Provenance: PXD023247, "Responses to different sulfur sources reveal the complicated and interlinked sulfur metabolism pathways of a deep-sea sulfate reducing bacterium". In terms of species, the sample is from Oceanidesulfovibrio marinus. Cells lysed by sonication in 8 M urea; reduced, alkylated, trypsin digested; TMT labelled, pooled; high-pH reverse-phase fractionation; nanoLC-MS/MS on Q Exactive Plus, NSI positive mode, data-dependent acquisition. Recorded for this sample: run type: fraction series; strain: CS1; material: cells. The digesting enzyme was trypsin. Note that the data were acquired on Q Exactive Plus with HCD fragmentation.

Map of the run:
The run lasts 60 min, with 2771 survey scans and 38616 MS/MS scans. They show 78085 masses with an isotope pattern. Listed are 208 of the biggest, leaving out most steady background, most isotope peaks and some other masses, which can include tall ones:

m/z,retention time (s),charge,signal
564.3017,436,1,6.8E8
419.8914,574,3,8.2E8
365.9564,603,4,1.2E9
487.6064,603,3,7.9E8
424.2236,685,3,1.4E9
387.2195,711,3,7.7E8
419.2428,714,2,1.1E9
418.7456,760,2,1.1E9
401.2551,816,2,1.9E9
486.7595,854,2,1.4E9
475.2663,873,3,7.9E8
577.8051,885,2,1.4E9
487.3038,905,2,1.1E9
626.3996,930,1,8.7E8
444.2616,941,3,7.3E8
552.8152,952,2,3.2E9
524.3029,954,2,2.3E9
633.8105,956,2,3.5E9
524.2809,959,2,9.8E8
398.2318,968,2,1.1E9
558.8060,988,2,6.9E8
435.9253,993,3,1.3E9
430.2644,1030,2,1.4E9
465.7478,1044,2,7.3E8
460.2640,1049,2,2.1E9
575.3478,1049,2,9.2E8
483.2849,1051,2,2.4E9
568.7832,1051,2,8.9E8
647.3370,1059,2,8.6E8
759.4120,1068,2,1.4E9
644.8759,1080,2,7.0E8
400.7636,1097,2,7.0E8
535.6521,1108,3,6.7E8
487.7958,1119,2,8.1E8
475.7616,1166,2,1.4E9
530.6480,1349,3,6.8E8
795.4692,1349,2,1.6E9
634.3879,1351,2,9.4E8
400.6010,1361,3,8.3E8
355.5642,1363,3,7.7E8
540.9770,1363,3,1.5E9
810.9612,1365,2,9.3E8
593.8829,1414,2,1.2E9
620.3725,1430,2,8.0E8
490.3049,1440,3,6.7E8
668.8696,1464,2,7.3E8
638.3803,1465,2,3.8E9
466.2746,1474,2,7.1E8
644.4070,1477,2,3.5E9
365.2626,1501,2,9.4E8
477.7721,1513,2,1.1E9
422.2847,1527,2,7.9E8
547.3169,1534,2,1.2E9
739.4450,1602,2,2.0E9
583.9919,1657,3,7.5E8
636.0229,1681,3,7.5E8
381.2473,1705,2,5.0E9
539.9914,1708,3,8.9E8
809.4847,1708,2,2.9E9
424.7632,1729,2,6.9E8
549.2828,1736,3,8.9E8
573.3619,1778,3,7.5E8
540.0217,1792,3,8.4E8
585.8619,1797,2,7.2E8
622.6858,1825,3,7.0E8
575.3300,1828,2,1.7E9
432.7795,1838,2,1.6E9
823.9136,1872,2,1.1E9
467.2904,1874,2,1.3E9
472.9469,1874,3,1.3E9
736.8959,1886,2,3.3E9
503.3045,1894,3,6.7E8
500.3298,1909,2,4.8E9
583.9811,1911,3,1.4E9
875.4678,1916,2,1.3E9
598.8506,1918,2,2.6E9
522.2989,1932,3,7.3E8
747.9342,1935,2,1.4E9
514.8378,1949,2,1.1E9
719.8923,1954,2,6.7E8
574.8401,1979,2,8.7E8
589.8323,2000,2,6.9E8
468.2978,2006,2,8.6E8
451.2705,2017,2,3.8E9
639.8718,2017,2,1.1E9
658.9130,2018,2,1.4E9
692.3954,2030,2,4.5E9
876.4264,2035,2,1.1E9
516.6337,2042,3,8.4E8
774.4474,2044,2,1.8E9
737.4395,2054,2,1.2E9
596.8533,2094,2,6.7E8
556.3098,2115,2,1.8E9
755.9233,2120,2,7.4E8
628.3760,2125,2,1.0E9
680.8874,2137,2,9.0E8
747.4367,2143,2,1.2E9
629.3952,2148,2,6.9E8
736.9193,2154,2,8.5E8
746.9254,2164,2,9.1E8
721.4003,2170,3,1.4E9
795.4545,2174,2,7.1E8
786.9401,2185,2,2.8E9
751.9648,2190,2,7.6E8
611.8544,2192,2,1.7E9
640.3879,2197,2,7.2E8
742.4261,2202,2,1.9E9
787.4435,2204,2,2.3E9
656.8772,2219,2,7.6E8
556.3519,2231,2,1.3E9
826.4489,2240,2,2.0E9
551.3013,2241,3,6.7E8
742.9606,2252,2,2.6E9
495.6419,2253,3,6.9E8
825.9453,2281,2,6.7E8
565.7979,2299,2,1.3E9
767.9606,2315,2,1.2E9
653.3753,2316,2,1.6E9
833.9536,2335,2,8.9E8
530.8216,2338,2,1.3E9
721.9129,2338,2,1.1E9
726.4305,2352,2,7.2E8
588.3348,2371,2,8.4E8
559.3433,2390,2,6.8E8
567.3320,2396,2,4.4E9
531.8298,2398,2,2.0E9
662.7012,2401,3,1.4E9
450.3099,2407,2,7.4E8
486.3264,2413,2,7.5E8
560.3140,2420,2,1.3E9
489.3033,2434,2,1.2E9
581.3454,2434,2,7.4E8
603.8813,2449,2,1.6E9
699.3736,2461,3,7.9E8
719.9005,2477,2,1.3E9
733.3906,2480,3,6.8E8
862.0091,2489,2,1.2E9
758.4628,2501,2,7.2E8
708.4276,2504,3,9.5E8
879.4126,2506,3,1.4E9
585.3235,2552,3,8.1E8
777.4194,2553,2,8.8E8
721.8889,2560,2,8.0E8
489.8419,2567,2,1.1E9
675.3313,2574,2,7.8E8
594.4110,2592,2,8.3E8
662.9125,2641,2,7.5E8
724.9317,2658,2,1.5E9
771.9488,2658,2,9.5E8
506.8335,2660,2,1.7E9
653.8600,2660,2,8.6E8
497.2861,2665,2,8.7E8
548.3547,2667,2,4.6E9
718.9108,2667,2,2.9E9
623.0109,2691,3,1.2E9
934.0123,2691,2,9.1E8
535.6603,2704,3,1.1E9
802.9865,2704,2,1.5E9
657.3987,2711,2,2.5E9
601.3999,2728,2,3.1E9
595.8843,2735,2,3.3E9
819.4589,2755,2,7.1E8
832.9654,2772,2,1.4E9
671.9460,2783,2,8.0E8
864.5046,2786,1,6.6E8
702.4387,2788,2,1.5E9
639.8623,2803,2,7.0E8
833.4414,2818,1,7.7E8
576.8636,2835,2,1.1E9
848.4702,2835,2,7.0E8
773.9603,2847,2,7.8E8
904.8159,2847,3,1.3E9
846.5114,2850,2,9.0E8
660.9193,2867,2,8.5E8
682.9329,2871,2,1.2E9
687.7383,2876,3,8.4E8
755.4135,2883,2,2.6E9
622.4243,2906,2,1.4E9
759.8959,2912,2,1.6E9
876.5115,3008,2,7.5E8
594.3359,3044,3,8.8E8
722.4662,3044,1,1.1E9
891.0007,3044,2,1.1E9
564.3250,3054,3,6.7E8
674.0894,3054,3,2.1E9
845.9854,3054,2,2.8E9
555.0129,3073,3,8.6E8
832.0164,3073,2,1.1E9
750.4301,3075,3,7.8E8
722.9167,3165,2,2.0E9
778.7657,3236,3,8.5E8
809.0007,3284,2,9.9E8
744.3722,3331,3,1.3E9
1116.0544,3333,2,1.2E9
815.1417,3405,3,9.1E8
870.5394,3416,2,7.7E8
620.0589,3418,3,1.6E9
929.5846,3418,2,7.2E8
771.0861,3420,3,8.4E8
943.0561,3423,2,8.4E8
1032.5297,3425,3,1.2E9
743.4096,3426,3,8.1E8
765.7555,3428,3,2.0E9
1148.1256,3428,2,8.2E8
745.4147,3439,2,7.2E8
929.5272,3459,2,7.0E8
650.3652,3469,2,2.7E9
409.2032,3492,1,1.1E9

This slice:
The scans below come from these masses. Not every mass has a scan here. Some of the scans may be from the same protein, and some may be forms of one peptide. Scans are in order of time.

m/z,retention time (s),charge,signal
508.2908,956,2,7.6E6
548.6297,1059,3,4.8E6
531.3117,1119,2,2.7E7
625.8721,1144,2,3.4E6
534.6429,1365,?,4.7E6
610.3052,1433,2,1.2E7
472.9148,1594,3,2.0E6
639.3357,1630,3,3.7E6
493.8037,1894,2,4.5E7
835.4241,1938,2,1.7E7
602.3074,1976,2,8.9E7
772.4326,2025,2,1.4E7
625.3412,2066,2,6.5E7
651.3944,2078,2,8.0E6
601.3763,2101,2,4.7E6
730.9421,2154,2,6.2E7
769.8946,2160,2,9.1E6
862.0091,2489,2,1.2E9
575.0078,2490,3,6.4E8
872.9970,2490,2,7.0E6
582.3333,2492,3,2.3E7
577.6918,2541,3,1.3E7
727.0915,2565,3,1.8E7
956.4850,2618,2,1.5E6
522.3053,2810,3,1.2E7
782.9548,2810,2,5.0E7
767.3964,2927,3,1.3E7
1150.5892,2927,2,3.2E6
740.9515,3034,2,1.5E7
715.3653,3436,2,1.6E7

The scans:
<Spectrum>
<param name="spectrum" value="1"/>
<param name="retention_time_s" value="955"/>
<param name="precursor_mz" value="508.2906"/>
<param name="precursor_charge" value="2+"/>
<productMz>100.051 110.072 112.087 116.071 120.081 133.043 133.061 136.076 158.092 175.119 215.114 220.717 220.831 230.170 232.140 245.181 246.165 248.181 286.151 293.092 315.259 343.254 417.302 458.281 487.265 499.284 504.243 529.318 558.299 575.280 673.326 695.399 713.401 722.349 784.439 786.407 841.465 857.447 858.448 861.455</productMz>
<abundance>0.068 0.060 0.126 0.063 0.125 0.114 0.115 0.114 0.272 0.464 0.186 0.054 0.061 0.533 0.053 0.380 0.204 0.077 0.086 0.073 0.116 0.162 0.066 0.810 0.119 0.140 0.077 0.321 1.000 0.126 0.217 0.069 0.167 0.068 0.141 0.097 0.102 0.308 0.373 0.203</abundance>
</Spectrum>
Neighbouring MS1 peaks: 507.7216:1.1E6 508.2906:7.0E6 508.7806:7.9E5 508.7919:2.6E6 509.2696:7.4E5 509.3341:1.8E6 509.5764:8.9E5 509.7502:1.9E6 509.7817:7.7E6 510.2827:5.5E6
Annotated peaks:
175.119	y(1)
232.140	y(2)
487.265	y(5)
558.299	y(6)
673.326	y(7)
343.254	b(1)
458.281	b(2)
529.318	b(3)
713.401	b(5)
784.439	b(6)
841.465	b(7)
158.092	y(1)-NH3
215.114	y(2)-NH3
286.151	y(3)-NH3
315.259	a(1)
499.284	precursor-H2O²⁺
112.087	imm R-NH3
230.170	intact tag
Peptide candidates:
* [TMT6plex]-LDAPSAGR: 0.99

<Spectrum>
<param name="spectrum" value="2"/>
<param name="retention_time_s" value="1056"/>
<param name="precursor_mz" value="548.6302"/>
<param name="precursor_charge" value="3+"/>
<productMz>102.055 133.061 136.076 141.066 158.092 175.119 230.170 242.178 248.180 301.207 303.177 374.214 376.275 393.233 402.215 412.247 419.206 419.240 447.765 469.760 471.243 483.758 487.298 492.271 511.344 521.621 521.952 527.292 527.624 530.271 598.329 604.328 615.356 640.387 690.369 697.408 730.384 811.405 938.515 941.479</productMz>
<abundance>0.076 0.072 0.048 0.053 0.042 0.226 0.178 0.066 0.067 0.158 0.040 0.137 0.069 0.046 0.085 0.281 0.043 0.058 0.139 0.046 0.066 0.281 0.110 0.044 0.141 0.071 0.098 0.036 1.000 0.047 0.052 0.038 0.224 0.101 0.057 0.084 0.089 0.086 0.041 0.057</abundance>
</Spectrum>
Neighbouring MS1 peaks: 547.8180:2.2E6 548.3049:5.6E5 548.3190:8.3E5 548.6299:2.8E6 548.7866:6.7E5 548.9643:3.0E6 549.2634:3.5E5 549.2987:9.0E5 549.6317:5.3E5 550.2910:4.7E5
Annotated peaks: none made
Peptide candidates: unidentified

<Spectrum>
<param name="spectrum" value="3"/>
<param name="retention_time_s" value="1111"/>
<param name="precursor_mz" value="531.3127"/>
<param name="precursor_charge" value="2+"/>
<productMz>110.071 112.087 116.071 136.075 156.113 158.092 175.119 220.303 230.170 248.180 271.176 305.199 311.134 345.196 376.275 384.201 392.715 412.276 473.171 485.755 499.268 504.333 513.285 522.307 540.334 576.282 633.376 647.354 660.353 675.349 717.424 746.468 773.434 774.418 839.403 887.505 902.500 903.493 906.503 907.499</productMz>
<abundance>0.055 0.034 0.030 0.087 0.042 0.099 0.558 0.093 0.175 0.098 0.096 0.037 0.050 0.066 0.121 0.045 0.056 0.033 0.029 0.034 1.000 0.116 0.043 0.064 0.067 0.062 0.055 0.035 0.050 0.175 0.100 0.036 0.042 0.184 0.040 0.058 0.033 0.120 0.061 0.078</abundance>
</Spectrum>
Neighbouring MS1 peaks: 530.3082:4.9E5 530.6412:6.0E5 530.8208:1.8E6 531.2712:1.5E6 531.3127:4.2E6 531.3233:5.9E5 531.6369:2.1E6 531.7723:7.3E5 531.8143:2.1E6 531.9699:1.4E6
Annotated peaks:
175.119	y(1)
717.424	y(7)
345.196	b(1)
576.282	b(4)
675.349	b(5)
774.418	b(6)
887.505	b(7)
158.092	y(1)-NH3
271.176	y(2)-NH3
647.354	a(5)
522.307	precursor-H2O²⁺
112.087	imm R-NH3
230.170	intact tag
Peptide candidates:
* [TMT6plex]-DSSGVVLR: 0.80

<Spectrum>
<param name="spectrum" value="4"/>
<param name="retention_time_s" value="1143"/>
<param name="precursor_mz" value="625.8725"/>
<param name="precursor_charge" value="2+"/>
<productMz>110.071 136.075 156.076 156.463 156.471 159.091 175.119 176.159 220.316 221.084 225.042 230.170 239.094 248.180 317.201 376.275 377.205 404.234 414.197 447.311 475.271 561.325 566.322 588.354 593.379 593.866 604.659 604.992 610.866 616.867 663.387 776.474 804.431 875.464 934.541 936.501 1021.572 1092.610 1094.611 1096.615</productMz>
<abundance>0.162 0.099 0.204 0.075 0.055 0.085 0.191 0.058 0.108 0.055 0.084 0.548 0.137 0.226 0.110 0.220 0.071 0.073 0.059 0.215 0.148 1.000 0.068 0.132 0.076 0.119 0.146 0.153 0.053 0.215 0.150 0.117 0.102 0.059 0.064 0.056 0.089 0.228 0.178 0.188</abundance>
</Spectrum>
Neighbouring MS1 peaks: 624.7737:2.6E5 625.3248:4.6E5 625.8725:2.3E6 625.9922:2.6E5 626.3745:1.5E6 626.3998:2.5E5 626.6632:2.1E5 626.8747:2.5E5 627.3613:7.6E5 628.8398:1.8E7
Annotated peaks:
376.275	y(1)
447.311	y(2)
663.387	y(4)
776.474	y(5)
934.541	y(7)
317.201	b(1)
404.234	b(2)
475.271	b(3)
588.354	b(4)
804.431	b(6)
875.464	b(7)
616.867	precursor-H2O²⁺
230.170	intact tag
Peptide candidates:
* [TMT6plex]-SSALSEAK[TMT6plex]: 0.99

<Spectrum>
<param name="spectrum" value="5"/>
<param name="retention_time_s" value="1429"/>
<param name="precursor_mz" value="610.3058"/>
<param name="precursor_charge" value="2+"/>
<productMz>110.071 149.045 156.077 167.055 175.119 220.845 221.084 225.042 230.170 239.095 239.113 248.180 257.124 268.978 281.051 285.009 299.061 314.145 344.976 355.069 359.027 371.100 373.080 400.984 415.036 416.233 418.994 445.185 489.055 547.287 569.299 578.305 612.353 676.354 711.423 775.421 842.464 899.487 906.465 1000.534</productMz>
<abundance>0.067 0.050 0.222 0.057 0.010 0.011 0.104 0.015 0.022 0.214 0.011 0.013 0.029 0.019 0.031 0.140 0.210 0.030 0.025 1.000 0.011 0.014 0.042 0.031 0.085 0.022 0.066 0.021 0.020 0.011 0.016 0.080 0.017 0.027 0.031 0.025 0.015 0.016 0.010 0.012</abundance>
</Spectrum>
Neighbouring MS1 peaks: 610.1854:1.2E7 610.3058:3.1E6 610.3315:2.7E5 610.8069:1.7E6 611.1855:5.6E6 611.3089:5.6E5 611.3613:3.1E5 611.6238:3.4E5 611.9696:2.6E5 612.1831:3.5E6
Annotated peaks:
156.077	y(1)
257.124	y(2)
314.145	y(3)
445.185	y(4)
416.233	b(2)
676.354	b(4)
775.421	b(5)
906.465	b(6)
239.113	y(2)-H2O
612.353	b(4)-CH4SO
711.423	b(5)-CH4SO
842.464	b(6)-CH4SO
899.487	b(7)-CH4SO
1000.534	b(8)-CH4SO
578.305	precursor-CH4SO²⁺
110.071	imm H
230.170	intact tag
Peptide candidates:
* [TMT6plex]-ADM[Oxidation]IVMGTH: 0.99

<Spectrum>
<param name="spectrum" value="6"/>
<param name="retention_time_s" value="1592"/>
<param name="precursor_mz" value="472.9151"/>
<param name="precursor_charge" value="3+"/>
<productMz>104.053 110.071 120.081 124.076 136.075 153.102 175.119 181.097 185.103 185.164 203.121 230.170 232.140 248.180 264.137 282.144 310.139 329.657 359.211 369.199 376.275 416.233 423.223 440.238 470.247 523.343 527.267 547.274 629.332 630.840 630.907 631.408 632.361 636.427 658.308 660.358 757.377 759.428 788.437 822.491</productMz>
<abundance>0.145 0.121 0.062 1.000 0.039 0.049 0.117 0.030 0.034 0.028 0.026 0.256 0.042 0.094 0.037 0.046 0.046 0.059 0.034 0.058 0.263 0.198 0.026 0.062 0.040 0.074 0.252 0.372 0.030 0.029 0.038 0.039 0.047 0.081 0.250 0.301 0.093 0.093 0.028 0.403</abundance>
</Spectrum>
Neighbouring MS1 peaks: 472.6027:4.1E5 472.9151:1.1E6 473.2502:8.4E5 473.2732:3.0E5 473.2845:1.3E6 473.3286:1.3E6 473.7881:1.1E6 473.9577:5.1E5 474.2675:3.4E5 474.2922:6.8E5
Annotated peaks:
175.119	y(1)
232.140	y(2)
369.199	y(3)
185.103	y(3)²⁺
470.247	y(4)
527.267	y(5)
264.137	y(5)²⁺
658.308	y(6)
329.657	y(6)²⁺
757.377	y(7)
416.233	b(2)
547.274	b(3)
660.358	b(4)
759.428	b(5)
632.361	a(4)
104.053	imm M
110.071	imm H
230.170	intact tag
Peptide candidates:
* [TMT6plex]-ADMIVMGTHGR: 0.99

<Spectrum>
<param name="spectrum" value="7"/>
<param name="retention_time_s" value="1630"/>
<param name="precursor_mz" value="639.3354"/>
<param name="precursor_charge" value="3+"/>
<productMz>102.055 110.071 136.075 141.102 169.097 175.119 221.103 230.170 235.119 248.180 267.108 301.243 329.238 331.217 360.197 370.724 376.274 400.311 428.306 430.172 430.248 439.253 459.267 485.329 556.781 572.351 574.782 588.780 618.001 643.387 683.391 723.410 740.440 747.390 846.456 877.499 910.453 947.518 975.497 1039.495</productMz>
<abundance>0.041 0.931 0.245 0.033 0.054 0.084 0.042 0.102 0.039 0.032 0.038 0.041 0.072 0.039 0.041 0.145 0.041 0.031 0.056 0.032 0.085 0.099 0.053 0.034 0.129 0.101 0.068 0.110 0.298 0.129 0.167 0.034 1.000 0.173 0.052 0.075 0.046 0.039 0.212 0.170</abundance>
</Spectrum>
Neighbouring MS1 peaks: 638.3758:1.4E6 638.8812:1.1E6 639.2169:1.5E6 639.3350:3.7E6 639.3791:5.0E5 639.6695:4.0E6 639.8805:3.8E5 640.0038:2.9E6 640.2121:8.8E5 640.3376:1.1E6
Annotated peaks:
175.119	y(1)
360.197	y(3)
459.267	y(4)
572.351	y(5)
643.387	y(6)
740.440	y(7)
370.724	y(7)²⁺
877.499	y(8)
439.253	y(8)²⁺
329.238	b(1)
428.306	b(2)
485.329	b(3)
747.390	b(5)
910.453	b(6)
1039.495	b(7)
588.780	b(8)²⁺
723.410	y(7)-NH3
683.391	b(5)-CH4SO
846.456	b(6)-CH4SO
975.497	b(7)-CH4SO
301.243	a(1)
400.311	a(2)
618.001	precursor-CH4SO³⁺
141.102	internal-PA-CO
169.097	internal-PA
235.119	internal-HP
267.108	internal-EH
430.172	internal-YEH
102.055	imm E
110.071	imm H
136.075	imm Y
230.170	intact tag
Peptide candidates:
* [TMT6plex]-VVGM[Oxidation]DYEHPALVNAR: 0.99

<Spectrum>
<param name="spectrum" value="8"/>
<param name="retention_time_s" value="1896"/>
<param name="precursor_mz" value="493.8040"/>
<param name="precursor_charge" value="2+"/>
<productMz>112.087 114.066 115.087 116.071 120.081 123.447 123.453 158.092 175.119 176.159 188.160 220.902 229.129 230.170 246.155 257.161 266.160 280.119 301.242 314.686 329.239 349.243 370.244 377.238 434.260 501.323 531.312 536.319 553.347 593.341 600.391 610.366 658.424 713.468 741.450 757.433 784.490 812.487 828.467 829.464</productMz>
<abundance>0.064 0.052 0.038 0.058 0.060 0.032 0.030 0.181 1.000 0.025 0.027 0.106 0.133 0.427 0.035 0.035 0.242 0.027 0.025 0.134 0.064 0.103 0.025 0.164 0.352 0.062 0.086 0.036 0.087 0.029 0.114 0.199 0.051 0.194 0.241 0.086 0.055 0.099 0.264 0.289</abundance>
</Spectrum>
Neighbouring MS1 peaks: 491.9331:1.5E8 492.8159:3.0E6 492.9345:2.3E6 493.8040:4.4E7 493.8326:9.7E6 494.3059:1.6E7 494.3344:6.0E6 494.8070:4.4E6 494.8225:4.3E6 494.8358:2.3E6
Annotated peaks:
175.119	y(1)
246.155	y(2)
553.347	y(5)
610.366	y(6)
377.238	b(1)
434.260	b(2)
531.312	b(3)
741.450	b(5)
812.487	b(6)
158.092	y(1)-NH3
229.129	y(2)-NH3
536.319	y(5)-NH3
593.341	y(6)-NH3
349.243	a(1)
784.490	a(6)
112.087	imm R-NH3
120.081	imm F
230.170	intact tag
Peptide candidates:
* [TMT6plex]-FGPPLAR: 0.95

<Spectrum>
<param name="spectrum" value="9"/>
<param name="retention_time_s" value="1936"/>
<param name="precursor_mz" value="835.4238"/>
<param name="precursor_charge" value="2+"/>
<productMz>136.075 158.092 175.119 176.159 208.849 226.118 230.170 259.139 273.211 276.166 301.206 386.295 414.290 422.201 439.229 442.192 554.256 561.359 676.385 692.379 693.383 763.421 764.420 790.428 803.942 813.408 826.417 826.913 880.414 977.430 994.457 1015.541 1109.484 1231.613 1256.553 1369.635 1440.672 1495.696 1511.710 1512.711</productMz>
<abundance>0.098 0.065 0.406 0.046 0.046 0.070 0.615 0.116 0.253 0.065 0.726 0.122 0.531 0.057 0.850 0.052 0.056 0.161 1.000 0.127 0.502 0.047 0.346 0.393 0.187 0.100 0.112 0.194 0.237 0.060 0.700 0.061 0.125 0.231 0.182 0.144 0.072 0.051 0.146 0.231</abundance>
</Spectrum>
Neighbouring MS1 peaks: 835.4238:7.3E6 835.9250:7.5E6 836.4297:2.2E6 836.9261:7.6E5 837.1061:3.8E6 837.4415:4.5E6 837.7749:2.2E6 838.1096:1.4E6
Annotated peaks:
175.119	y(1)
276.166	y(2)
439.229	y(3)
554.256	y(4)
880.414	y(7)
994.457	y(8)
1109.484	y(9)
1256.553	y(10)
1369.635	y(11)
301.206	b(1)
414.290	b(2)
561.359	b(3)
676.385	b(4)
790.428	b(5)
1015.541	b(7)
1231.613	b(9)
158.092	y(1)-NH3
259.139	y(2)-NH3
422.201	y(3)-NH3
977.430	y(8)-NH3
273.211	a(1)
386.295	a(2)
826.417	precursor-H2O²⁺
826.913	precursor-NH3²⁺
226.118	internal-PQ
442.192	internal-PQTD
136.075	imm Y
230.170	intact tag
Peptide candidates:
* [TMT6plex]-ALFDNPQTDYTR: 0.99

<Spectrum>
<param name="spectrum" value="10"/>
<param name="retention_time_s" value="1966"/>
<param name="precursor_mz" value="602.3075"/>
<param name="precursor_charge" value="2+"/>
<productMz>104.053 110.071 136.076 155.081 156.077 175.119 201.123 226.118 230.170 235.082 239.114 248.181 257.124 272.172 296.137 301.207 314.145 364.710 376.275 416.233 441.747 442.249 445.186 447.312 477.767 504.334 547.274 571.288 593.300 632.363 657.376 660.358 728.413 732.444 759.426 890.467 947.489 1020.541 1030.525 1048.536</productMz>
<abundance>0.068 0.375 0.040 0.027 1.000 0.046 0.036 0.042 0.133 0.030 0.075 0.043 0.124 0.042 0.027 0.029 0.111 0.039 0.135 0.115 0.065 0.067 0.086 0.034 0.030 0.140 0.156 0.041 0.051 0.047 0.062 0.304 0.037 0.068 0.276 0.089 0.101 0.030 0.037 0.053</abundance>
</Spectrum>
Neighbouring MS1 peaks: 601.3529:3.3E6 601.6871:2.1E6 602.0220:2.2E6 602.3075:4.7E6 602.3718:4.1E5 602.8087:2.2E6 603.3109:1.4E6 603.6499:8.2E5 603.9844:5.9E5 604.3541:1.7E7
Compared with scan 5, this peptide measures about 16.00 Da lighter. Shared peaks include scan 5's b(2), y(1), y(2), y(3) and y(4). Moved by the same mass: that scan's b(4) to 660.358, b(5) to 759.426, b(6) to 890.467.
Annotated peaks:
156.077	y(1)
257.124	y(2)
314.145	y(3)
445.186	y(4)
301.207	b(1)
416.233	b(2)
547.274	b(3)
660.358	b(4)
759.426	b(5)
890.467	b(6)
947.489	b(7)
1048.536	b(8)
239.114	y(2)-H2O
296.137	y(3)-H2O
1030.525	b(8)-H2O
632.363	a(4)
1020.541	a(8)
593.300	precursor-H2O²⁺
104.053	imm M
110.071	imm H
230.170	intact tag
Peptide candidates:
* [TMT6plex]-ADMIVMGTH: 0.99

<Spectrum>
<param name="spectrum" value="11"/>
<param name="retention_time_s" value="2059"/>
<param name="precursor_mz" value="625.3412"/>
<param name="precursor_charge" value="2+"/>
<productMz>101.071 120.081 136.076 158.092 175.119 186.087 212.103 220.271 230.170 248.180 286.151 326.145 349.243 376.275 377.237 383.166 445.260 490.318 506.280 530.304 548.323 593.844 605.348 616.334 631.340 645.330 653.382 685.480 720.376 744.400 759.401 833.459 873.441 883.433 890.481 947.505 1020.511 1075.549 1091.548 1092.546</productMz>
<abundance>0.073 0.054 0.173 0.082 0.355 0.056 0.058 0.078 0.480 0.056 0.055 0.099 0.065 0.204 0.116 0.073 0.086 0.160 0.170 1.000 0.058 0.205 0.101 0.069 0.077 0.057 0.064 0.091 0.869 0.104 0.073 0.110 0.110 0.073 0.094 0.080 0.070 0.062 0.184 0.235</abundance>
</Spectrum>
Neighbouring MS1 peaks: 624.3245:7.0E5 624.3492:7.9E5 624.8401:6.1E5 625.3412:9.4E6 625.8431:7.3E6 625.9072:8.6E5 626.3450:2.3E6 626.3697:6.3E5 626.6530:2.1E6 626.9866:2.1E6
Annotated peaks:
175.119	y(1)
530.304	y(5)
645.330	y(6)
744.400	y(7)
873.441	y(8)
377.237	b(1)
506.280	b(2)
605.348	b(3)
720.376	b(4)
833.459	b(5)
890.481	b(6)
947.505	b(7)
158.092	y(1)-NH3
286.151	y(2)-NH3
349.243	a(1)
616.334	precursor-H2O²⁺
186.087	internal-GQ
101.071	imm Q
120.081	imm F
230.170	intact tag
Peptide candidates:
* [TMT6plex]-FEVDLGGQR: 0.99

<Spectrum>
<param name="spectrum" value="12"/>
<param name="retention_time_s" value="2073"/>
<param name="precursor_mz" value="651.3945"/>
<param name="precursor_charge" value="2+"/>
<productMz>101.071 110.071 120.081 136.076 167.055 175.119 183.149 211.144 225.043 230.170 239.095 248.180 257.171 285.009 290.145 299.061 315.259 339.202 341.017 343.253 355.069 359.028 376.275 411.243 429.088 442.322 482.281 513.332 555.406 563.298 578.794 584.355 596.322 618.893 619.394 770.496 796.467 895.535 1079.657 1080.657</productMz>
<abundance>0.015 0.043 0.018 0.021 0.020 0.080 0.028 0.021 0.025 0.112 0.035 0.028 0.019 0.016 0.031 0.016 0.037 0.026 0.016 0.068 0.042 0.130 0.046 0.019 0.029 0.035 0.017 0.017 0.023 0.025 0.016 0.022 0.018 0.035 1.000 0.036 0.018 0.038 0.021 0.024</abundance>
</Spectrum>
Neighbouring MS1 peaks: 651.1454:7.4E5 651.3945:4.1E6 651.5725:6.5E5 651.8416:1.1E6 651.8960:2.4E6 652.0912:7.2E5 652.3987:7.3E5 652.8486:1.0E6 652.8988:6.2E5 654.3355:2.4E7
Annotated peaks:
175.119	y(1)
343.253	b(1)
442.322	b(2)
555.406	b(3)
770.496	b(5)
796.467	y(7)-CH4SO
895.535	y(8)-CH4SO
315.259	a(1)
619.394	precursor-CH4SO²⁺
101.071	imm Q
230.170	intact tag
Peptide candidates:
* [TMT6plex]-IVISQPLM[Oxidation]R: 0.90

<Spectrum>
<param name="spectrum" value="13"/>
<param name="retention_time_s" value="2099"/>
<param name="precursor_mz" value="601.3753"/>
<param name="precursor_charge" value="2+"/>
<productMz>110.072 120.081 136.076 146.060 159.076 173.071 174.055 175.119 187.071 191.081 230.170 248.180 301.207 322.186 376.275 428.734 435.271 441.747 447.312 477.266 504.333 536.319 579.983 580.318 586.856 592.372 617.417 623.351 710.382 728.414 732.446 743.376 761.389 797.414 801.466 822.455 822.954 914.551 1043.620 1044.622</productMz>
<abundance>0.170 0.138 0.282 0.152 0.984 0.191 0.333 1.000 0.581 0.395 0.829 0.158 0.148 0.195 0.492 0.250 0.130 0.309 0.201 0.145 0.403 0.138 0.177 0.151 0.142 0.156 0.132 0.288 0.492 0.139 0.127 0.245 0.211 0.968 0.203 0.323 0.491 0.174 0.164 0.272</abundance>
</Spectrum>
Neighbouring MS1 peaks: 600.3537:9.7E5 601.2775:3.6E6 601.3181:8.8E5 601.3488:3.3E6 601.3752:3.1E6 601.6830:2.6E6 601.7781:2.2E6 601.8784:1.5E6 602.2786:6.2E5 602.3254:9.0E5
Annotated peaks:
175.119	y(1)
801.466	b(6)
914.551	b(7)
592.372	precursor-H2O²⁺
230.170	intact tag
Peptide candidates:
* [TMT6plex]-TTLGQALLR: 0.90

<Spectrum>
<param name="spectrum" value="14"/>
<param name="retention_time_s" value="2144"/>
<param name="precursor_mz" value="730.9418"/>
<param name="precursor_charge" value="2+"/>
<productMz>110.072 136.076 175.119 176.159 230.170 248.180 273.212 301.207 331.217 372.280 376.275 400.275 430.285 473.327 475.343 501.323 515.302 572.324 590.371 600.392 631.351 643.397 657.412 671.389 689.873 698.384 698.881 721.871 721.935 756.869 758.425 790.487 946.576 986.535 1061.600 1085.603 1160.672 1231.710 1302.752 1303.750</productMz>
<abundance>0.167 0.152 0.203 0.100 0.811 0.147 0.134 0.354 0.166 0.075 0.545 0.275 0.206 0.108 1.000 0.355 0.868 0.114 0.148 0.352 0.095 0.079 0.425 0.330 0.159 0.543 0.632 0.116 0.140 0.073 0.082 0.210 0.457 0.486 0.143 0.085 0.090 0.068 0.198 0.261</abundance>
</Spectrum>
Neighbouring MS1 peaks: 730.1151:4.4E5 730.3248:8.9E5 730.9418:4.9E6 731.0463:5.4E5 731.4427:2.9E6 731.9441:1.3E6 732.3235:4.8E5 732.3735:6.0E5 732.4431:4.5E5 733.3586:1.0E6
Annotated peaks:
376.275	y(1)
475.343	y(2)
590.371	y(3)
790.487	y(5)
946.576	y(7)
1061.600	y(8)
1160.672	y(9)
301.207	b(1)
400.275	b(2)
515.302	b(3)
572.324	b(4)
671.389	b(5)
758.425	b(6)
986.535	b(8)
1085.603	b(9)
273.212	a(1)
372.280	a(2)
643.397	a(5)
721.935	precursor-H2O²⁺
230.170	intact tag
Peptide candidates:
* [TMT6plex]-AVDGVSIDVK[TMT6plex]: 0.99

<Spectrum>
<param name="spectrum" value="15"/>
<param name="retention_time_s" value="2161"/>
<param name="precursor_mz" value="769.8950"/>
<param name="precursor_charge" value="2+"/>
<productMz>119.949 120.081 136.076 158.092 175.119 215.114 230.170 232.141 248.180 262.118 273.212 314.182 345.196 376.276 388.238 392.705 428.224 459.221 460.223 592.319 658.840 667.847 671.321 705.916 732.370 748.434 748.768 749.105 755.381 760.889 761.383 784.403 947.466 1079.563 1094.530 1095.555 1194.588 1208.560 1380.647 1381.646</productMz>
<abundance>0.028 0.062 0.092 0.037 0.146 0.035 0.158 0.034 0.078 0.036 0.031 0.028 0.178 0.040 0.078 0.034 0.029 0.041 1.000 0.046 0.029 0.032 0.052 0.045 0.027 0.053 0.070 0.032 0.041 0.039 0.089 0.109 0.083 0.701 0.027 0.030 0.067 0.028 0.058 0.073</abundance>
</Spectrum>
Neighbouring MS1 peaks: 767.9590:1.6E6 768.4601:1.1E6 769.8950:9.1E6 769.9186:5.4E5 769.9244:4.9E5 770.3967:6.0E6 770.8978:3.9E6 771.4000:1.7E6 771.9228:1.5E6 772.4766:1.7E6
Annotated peaks:
175.119	y(1)
232.141	y(2)
592.319	y(5)
755.381	y(6)
1079.563	y(9)
1194.588	y(10)
345.196	b(1)
460.223	b(2)
671.321	b(4)
784.403	b(5)
947.466	b(6)
1094.530	b(7)
158.092	y(1)-NH3
215.114	y(2)-NH3
314.182	y(3)-NH3
428.224	y(4)-NH3
760.889	precursor-H2O²⁺
761.383	precursor-NH3²⁺
262.118	internal-FN
120.081	imm F
136.076	imm Y
230.170	intact tag
Peptide candidates:
* [TMT6plex]-DDPNLYFNVGR: 0.99

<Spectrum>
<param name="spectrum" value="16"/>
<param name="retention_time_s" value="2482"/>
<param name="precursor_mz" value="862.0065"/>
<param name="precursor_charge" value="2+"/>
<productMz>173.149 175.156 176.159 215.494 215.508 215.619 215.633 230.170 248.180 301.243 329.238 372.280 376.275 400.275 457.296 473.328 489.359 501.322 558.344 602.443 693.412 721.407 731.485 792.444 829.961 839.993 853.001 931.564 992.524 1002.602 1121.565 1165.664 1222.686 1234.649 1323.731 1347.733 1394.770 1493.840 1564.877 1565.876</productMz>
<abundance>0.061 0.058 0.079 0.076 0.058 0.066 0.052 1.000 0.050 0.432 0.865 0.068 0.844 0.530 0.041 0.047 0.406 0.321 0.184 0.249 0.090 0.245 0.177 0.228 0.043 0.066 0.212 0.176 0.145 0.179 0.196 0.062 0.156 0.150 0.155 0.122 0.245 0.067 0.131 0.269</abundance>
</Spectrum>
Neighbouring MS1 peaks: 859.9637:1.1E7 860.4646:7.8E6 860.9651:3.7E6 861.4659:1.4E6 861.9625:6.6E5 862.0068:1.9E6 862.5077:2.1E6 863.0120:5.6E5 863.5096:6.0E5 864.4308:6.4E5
Annotated peaks:
376.275	y(1)
489.359	y(2)
602.443	y(3)
731.485	y(4)
931.564	y(6)
1002.602	y(7)
1165.664	y(8)
1222.686	y(9)
1323.731	y(10)
1394.770	y(11)
329.238	b(1)
400.275	b(2)
501.322	b(3)
558.344	b(4)
721.407	b(5)
792.444	b(6)
992.524	b(8)
1121.565	b(9)
1234.649	b(10)
1347.733	b(11)
301.243	a(1)
372.280	a(2)
473.328	a(3)
693.412	a(5)
853.001	precursor-H2O²⁺
230.170	intact tag
Peptide candidates:
* [TMT6plex]-VATGYAAEEILK[TMT6plex]: 0.99

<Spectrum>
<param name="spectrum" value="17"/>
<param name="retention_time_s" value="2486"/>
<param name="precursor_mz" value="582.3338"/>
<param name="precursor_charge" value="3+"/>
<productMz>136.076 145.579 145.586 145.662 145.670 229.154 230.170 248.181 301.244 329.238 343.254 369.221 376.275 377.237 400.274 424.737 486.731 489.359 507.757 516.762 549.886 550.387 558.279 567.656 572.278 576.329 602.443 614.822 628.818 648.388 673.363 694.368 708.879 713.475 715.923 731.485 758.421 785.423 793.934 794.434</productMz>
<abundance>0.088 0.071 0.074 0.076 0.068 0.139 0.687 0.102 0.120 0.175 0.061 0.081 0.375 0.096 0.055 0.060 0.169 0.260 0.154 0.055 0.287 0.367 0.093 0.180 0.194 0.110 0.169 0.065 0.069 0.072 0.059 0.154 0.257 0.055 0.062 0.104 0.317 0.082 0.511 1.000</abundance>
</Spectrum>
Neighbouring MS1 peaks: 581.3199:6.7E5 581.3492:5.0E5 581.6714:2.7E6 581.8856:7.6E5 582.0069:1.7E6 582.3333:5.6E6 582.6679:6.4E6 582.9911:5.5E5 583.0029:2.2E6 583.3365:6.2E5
Relative to scan 16, this peptide measures about 21.98 Da heavier. Recurring here: scan 16's b(1), b(2), y(1), y(2), y(3) and y(4).
Annotated peaks:
376.275	y(1)
489.359	y(2)
602.443	y(3)
731.485	y(4)
673.363	y(10)²⁺
708.879	y(11)²⁺
329.238	b(1)
400.274	b(2)
713.475	y(4)-H2O
301.244	a(1)
576.329	precursor-H2O³⁺
136.076	imm Y
230.170	intact tag
Peptide candidates:
* [TMT6plex]-VATGYAAEEILK[TMT6plex], carrying a sodium ion in place of a proton (+21.982 Da) at an undetermined site: 0.90

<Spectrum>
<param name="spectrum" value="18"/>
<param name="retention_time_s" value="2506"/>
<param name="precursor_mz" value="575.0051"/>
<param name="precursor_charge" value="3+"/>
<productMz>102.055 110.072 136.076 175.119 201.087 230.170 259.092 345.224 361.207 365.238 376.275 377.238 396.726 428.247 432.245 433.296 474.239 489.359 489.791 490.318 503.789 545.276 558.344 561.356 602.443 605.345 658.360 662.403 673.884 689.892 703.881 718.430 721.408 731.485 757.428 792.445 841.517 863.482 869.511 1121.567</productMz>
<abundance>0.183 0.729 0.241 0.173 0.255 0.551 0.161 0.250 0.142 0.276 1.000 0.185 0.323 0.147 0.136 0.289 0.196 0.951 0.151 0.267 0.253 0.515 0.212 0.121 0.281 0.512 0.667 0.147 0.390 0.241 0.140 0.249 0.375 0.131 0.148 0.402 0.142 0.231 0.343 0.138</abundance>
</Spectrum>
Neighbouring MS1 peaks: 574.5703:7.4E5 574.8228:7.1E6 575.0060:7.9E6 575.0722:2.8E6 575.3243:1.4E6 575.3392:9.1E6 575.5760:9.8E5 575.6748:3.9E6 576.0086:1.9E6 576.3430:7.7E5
Same neutral mass as scan 16, at another charge and at about the same time. Recurring here: scan 16's b(4), b(5), b(6), b(9), y(1), y(2), y(3) and y(4).
Annotated peaks:
376.275	y(1)
489.359	y(2)
602.443	y(3)
731.485	y(4)
558.344	b(4)
721.408	b(5)
792.445	b(6)
863.482	b(7)
1121.567	b(9)
102.055	imm E
136.076	imm Y
230.170	intact tag
Peptide candidates:
* [TMT6plex]-VATGYAAEEILK[TMT6plex]: 0.99

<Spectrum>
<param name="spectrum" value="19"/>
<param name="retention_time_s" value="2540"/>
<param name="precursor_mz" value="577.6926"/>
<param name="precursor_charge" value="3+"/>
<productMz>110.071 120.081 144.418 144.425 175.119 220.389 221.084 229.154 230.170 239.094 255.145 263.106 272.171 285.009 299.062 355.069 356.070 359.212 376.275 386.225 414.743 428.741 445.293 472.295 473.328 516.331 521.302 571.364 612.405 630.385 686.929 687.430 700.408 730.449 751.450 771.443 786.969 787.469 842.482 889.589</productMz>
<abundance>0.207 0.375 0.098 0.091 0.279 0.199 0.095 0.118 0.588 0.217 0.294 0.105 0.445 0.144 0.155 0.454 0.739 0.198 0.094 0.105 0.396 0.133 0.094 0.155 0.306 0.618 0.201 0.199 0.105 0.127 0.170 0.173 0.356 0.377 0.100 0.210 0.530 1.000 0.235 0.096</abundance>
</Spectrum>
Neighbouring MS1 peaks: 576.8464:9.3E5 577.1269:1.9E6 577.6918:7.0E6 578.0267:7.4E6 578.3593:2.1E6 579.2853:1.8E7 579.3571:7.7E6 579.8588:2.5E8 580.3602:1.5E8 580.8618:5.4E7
Annotated peaks:
175.119	y(1)
272.171	y(2)
889.589	y(5)
445.293	y(5)²⁺
516.331	y(7)²⁺
630.385	y(9)²⁺
686.929	y(10)²⁺
359.212	b(1)
472.295	b(2)
571.364	b(3)
700.408	b(4)
771.443	b(5)
842.482	b(6)
730.449	b(9)²⁺
255.145	y(2)-NH3
612.405	y(3)-NH3
120.081	imm F
230.170	intact tag
687.430	y(10)²⁺ iso1
Peptide candidates:
* [TMT6plex]-ELVEAAFLK[TMT6plex]PR: 0.99

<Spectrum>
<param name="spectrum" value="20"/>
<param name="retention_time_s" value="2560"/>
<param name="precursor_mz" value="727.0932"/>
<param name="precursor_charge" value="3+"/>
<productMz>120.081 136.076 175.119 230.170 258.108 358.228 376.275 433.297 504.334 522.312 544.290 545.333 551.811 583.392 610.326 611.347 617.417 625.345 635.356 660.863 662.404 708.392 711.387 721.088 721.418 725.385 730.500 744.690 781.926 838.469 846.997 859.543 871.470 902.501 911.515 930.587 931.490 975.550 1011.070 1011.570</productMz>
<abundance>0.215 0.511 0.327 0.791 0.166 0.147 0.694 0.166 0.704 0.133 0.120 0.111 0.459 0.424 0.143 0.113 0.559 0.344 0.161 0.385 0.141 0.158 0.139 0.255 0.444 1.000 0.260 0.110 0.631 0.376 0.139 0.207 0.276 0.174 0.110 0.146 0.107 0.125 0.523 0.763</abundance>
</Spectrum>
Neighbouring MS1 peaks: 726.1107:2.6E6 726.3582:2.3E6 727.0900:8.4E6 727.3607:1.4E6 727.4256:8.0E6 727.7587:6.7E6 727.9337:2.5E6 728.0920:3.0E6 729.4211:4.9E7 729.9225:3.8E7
Annotated peaks:
376.275	y(1)
504.334	y(2)
617.417	y(3)
730.500	y(4)
859.543	y(5)
930.587	y(6)
846.997	y(10)²⁺
911.515	y(11)²⁺
358.228	b(1)
551.811	b(5)²⁺
625.345	b(6)²⁺
660.863	b(7)²⁺
725.385	b(8)²⁺
781.926	b(9)²⁺
838.469	b(10)²⁺
902.501	b(11)²⁺
721.088	precursor-H2O³⁺
721.418	precursor-NH3³⁺
120.081	imm F
230.170	intact tag
Peptide candidates:
* [TMT6plex]-QEK[TMT6plex]EEFAELLQK[TMT6plex]: 0.99

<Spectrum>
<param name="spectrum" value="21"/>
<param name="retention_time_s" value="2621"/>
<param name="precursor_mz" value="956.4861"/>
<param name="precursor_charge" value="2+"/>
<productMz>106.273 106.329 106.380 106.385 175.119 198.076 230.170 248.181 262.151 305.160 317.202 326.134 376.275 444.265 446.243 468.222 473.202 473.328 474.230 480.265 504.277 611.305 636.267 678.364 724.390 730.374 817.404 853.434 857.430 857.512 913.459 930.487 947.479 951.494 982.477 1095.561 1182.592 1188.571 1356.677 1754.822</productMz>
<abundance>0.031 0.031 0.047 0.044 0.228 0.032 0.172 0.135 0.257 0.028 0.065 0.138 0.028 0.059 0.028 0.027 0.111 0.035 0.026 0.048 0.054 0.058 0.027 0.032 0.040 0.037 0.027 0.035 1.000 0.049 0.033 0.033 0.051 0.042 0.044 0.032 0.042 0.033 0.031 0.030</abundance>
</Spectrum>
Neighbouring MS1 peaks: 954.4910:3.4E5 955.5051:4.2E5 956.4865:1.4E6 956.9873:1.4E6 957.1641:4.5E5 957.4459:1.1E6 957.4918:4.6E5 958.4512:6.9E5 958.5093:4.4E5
Annotated peaks:
175.119	y(1)
504.277	y(4)
730.374	y(6)
817.404	y(7)
930.487	y(8)
1188.571	y(10)
317.202	b(1)
480.265	b(2)
611.305	b(3)
724.390	b(4)
853.434	b(5)
982.477	b(6)
1095.561	b(7)
1182.592	b(8)
913.459	y(8)-NH3
947.479	precursor-H2O²⁺
230.170	intact tag
Peptide candidates:
* [TMT6plex]-SYMIEELSPESIER: 0.99

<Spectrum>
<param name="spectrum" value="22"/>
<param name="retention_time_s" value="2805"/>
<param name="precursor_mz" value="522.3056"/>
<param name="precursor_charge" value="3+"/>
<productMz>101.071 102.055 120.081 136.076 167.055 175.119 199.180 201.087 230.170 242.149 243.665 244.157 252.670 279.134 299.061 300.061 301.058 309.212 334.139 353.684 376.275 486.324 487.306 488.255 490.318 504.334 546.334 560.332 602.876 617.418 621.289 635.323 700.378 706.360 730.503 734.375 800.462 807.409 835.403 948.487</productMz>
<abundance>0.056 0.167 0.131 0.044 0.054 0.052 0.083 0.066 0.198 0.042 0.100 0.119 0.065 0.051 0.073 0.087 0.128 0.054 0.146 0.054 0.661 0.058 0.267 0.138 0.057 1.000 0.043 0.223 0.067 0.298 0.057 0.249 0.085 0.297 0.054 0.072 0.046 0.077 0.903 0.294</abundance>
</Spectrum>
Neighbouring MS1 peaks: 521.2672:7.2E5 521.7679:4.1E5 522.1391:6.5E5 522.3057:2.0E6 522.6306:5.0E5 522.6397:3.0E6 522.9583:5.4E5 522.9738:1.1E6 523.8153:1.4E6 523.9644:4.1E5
Against scan 20, the neutral mass is about 614.36 Da lighter. Shared peaks include scan 20's y(1), y(2), y(3) and y(4).
Annotated peaks:
376.275	y(1)
504.334	y(2)
252.670	y(2)²⁺
617.418	y(3)
309.212	y(3)²⁺
730.503	y(4)
488.255	b(2)
635.323	b(3)
706.360	b(4)
835.403	b(5)
948.487	b(6)
486.324	y(2)-H2O
487.306	y(2)-NH3
244.157	y(2)-NH3²⁺
807.409	a(5)
201.087	internal-AE
242.149	internal-LQ
101.071	imm Q
102.055	imm E
120.081	imm F
230.170	intact tag
Peptide candidates:
* [TMT6plex]-EEFAELLQK[TMT6plex]: 0.99

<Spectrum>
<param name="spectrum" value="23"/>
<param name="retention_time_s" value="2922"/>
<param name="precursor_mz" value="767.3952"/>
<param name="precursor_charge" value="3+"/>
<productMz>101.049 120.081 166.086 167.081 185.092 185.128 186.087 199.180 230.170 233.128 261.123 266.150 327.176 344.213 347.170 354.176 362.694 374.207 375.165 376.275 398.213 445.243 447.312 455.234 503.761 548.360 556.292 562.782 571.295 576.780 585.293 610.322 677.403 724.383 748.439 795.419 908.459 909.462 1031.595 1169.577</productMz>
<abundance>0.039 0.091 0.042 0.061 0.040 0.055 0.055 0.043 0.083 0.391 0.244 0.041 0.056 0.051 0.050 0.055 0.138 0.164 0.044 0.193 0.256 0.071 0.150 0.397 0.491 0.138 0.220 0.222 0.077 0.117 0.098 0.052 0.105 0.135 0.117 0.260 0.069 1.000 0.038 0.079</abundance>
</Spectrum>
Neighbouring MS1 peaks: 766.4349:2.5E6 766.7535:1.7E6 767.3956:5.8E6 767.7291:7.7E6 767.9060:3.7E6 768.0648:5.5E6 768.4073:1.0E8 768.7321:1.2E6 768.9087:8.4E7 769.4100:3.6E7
Annotated peaks:
376.275	y(1)
447.312	y(2)
548.360	y(3)
677.403	y(4)
748.439	y(5)
1031.595	y(8)
199.180	a(2)
120.081	imm F
230.170	intact tag
Peptide candidates:
* ILC[Carbamidomethyl]AVDFSEFSPSVAETAK[TMT6plex]: 0.90

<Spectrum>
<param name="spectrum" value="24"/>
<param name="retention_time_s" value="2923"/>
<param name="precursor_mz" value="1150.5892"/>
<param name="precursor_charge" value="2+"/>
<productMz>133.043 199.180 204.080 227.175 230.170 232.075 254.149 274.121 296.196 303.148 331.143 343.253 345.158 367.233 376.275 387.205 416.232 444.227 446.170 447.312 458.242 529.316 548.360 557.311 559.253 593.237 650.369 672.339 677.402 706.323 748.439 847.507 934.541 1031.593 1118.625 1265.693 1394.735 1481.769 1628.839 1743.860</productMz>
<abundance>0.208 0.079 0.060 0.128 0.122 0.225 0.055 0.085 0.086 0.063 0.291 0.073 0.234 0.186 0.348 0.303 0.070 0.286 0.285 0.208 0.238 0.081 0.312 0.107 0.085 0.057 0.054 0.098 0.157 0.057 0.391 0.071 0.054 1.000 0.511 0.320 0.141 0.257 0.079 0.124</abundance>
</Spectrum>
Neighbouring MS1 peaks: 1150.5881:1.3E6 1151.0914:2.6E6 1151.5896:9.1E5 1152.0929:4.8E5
Same neutral mass as scan 23, at another charge and at about the same time. The peaks in common include that scan's y(1), y(2), y(3), y(4), y(5) and y(8).
Annotated peaks:
376.275	y(1)
447.312	y(2)
548.360	y(3)
677.402	y(4)
748.439	y(5)
847.507	y(6)
934.541	y(7)
1031.593	y(8)
1118.625	y(9)
1265.693	y(10)
1394.735	y(11)
1481.769	y(12)
1628.839	y(13)
1743.860	y(14)
227.175	b(2)
387.205	b(3)
458.242	b(4)
557.311	b(5)
672.339	b(6)
199.180	a(2)
529.316	a(5)
204.080	internal-C[Carbamidomethyl]A-CO
232.075	internal-C[Carbamidomethyl]A
274.121	internal-LC[Carbamidomethyl]
331.143	internal-C[Carbamidomethyl]AV
345.158	internal-LC[Carbamidomethyl]A
444.227	internal-LC[Carbamidomethyl]AV
446.170	internal-C[Carbamidomethyl]AVD
133.043	imm C(cam)
230.170	intact tag
Peptide candidates:
* ILC[Carbamidomethyl]AVDFSEFSPSVAETAK[TMT6plex]: 0.99

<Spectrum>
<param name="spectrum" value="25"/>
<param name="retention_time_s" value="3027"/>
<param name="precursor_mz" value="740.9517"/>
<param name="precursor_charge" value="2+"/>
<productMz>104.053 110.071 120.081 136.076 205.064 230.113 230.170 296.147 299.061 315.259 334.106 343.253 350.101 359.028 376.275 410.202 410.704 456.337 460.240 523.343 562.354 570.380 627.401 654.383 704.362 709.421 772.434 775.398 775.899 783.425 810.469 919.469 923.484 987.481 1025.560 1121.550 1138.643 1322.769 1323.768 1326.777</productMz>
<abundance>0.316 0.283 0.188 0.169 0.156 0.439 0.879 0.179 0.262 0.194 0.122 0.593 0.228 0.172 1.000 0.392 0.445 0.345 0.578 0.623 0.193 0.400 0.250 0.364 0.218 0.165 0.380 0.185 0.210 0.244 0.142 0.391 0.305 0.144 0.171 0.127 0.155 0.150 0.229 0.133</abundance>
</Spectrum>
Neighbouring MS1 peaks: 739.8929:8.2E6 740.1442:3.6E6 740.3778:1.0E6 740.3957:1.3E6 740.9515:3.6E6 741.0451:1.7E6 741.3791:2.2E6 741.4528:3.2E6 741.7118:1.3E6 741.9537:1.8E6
Annotated peaks:
376.275	y(1)
562.354	y(2)
709.421	y(3)
810.469	y(4)
1025.560	y(6)
1138.643	y(7)
343.253	b(1)
456.337	b(2)
315.259	a(1)
120.081	imm F
230.170	intact tag
Peptide candidates:
* [TMT6plex]-LLSQTFWK[TMT6plex]: 0.99
Looks chimeric with: [TMT6plex]-IAGVSDM[Oxidation]MALGM[Oxidation]EMFK[TMT6plex], 3+, precursor 741.04. Ions: y(2) 523.343, b(4) 570.380, y(3) 654.383, b(6) 772.434, y(4) 783.425, b(7) 919.469, y(6) 987.481, b(9) 1121.550

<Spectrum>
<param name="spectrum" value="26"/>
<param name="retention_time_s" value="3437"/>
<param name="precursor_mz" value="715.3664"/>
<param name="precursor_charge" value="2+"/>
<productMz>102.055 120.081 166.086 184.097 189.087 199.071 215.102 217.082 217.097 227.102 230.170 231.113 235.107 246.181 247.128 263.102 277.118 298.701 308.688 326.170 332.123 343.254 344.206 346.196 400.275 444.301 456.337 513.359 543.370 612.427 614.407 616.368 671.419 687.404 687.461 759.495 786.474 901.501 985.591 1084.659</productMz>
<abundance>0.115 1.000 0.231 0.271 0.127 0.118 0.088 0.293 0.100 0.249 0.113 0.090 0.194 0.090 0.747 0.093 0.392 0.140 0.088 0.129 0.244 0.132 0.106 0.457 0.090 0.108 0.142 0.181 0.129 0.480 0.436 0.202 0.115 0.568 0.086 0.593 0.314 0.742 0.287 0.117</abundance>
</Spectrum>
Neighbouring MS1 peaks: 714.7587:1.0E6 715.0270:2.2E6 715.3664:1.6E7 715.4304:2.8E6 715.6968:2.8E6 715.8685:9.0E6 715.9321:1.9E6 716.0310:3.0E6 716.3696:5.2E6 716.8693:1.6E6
Annotated peaks:
166.086	y(1)
343.254	b(1)
456.337	b(2)
616.368	b(3)
687.404	b(4)
786.474	b(5)
901.501	b(6)
277.118	y(2)-H2O
102.055	imm E
120.081	imm F
230.170	intact tag
Peptide candidates:
* [TMT6plex]-ILC[Carbamidomethyl]AVDFSEF: 0.99

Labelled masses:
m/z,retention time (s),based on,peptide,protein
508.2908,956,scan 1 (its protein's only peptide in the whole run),[TMT6plex]-LDAPSAGR,ATP-binding cassette domain-containing protein (A0ABX6NHQ5) (rests on one peptide)
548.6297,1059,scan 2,unknown,-
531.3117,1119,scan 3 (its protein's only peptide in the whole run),[TMT6plex]-DSSGVVLR (uncertain),"Glycosyltransferase (A0ABX6NAK4), if the peptide is right (rests on one peptide)"
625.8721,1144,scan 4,[TMT6plex]-SSALSEAK[TMT6plex],Tetratricopeptide repeat protein (A0ABX6NHP7)
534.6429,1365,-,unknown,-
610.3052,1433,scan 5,[TMT6plex]-ADM[Oxidation]IVMGTH,Universal stress protein (A0A6P1ZEU8)
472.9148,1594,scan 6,[TMT6plex]-ADMIVMGTHGR,Universal stress protein (A0A6P1ZEU8)
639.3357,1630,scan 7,[TMT6plex]-VVGM[Oxidation]DYEHPALVNAR,Methyltransferase (A0A6P1ZHY2)
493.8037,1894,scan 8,[TMT6plex]-FGPPLAR,Methyltransferase (A0A6P1ZHY2)
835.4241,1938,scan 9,[TMT6plex]-ALFDNPQTDYTR,ABC transporter ATP-binding protein (A0ABX6NCV2)
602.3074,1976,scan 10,[TMT6plex]-ADMIVMGTH,Universal stress protein (A0A6P1ZEU8)
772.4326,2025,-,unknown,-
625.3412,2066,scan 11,[TMT6plex]-FEVDLGGQR,Methyltransferase (A0A6P1ZHY2)
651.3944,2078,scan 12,[TMT6plex]-IVISQPLM[Oxidation]R,Tetratricopeptide repeat protein (A0ABX6NHP7)
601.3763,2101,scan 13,[TMT6plex]-TTLGQALLR,ABC transporter ATP-binding protein (A0ABX6NCV2)
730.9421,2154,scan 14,[TMT6plex]-AVDGVSIDVK[TMT6plex],ABC transporter ATP-binding protein (A0ABX6NCV2)
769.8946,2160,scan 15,[TMT6plex]-DDPNLYFNVGR,Tetratricopeptide repeat protein (A0ABX6NHP7)
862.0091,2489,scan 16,[TMT6plex]-VATGYAAEEILK[TMT6plex],Universal stress protein (A0A6P1ZEU8)
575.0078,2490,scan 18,[TMT6plex]-VATGYAAEEILK[TMT6plex],Universal stress protein (A0A6P1ZEU8)
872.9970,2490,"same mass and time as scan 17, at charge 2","[TMT6plex]-VATGYAAEEILK[TMT6plex], carrying a sodium ion in place of a proton (+21.982 Da) at an undetermined site",Universal stress protein (A0A6P1ZEU8)
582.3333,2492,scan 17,[TMT6plex]-VATGYAAEEILK[TMT6plex] + a sodium ion in place of a proton (+21.982 Da) (site open),Universal stress protein (A0A6P1ZEU8)
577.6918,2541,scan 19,[TMT6plex]-ELVEAAFLK[TMT6plex]PR,ABC transporter ATP-binding protein (A0ABX6NCV2)
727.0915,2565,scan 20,[TMT6plex]-QEK[TMT6plex]EEFAELLQK[TMT6plex],Tetratricopeptide repeat protein (A0ABX6NHP7)
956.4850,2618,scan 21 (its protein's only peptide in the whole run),[TMT6plex]-SYMIEELSPESIER,Uncharacterized protein (A0A6P1ZIA7) (rests on one peptide)
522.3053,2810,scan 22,[TMT6plex]-EEFAELLQK[TMT6plex],Tetratricopeptide repeat protein (A0ABX6NHP7)
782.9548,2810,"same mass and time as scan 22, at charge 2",[TMT6plex]-EEFAELLQK[TMT6plex],Tetratricopeptide repeat protein (A0ABX6NHP7)
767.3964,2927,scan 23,ILC[Carbamidomethyl]AVDFSEFSPSVAETAK[TMT6plex],Universal stress protein (A0A6P1ZEU8)
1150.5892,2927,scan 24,ILC[Carbamidomethyl]AVDFSEFSPSVAETAK[TMT6plex],Universal stress protein (A0A6P1ZEU8)
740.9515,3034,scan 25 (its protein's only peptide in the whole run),[TMT6plex]-LLSQTFWK[TMT6plex],Glycosyltransferase (A0A6P1ZKB6) (rests on one peptide)
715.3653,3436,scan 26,[TMT6plex]-ILC[Carbamidomethyl]AVDFSEF,Universal stress protein (A0A6P1ZEU8)

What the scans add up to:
- Scans 4, 12, 15, 20 and 22: 5 peptides of Tetratricopeptide repeat protein (E8L03_12935, A0ABX6NHP7). These scans cover residues 37-57, 99-106 and 216-226 of its 267 residues.
- Scans 5, 6, 10, 16, 17, 18, 23, 24 and 26: 5 peptides of Universal stress protein (DQK91_14600, A0A6P1ZEU8). These scans cover residues 7-25, 89-100 and 107-117 of its 147 residues.
- Scans 7, 8 and 11: 3 peptides of Methyltransferase (DQK91_09830, A0A6P1ZHY2). These scans cover residues 23-31, 117-131 and 178-184 of its 253 residues.
- Scans 9, 13, 14 and 19: 4 peptides of ABC transporter ATP-binding protein (E8L03_05595, A0ABX6NCV2). These scans cover residues 300-309, 325-333 and 509-531 of its 540 residues.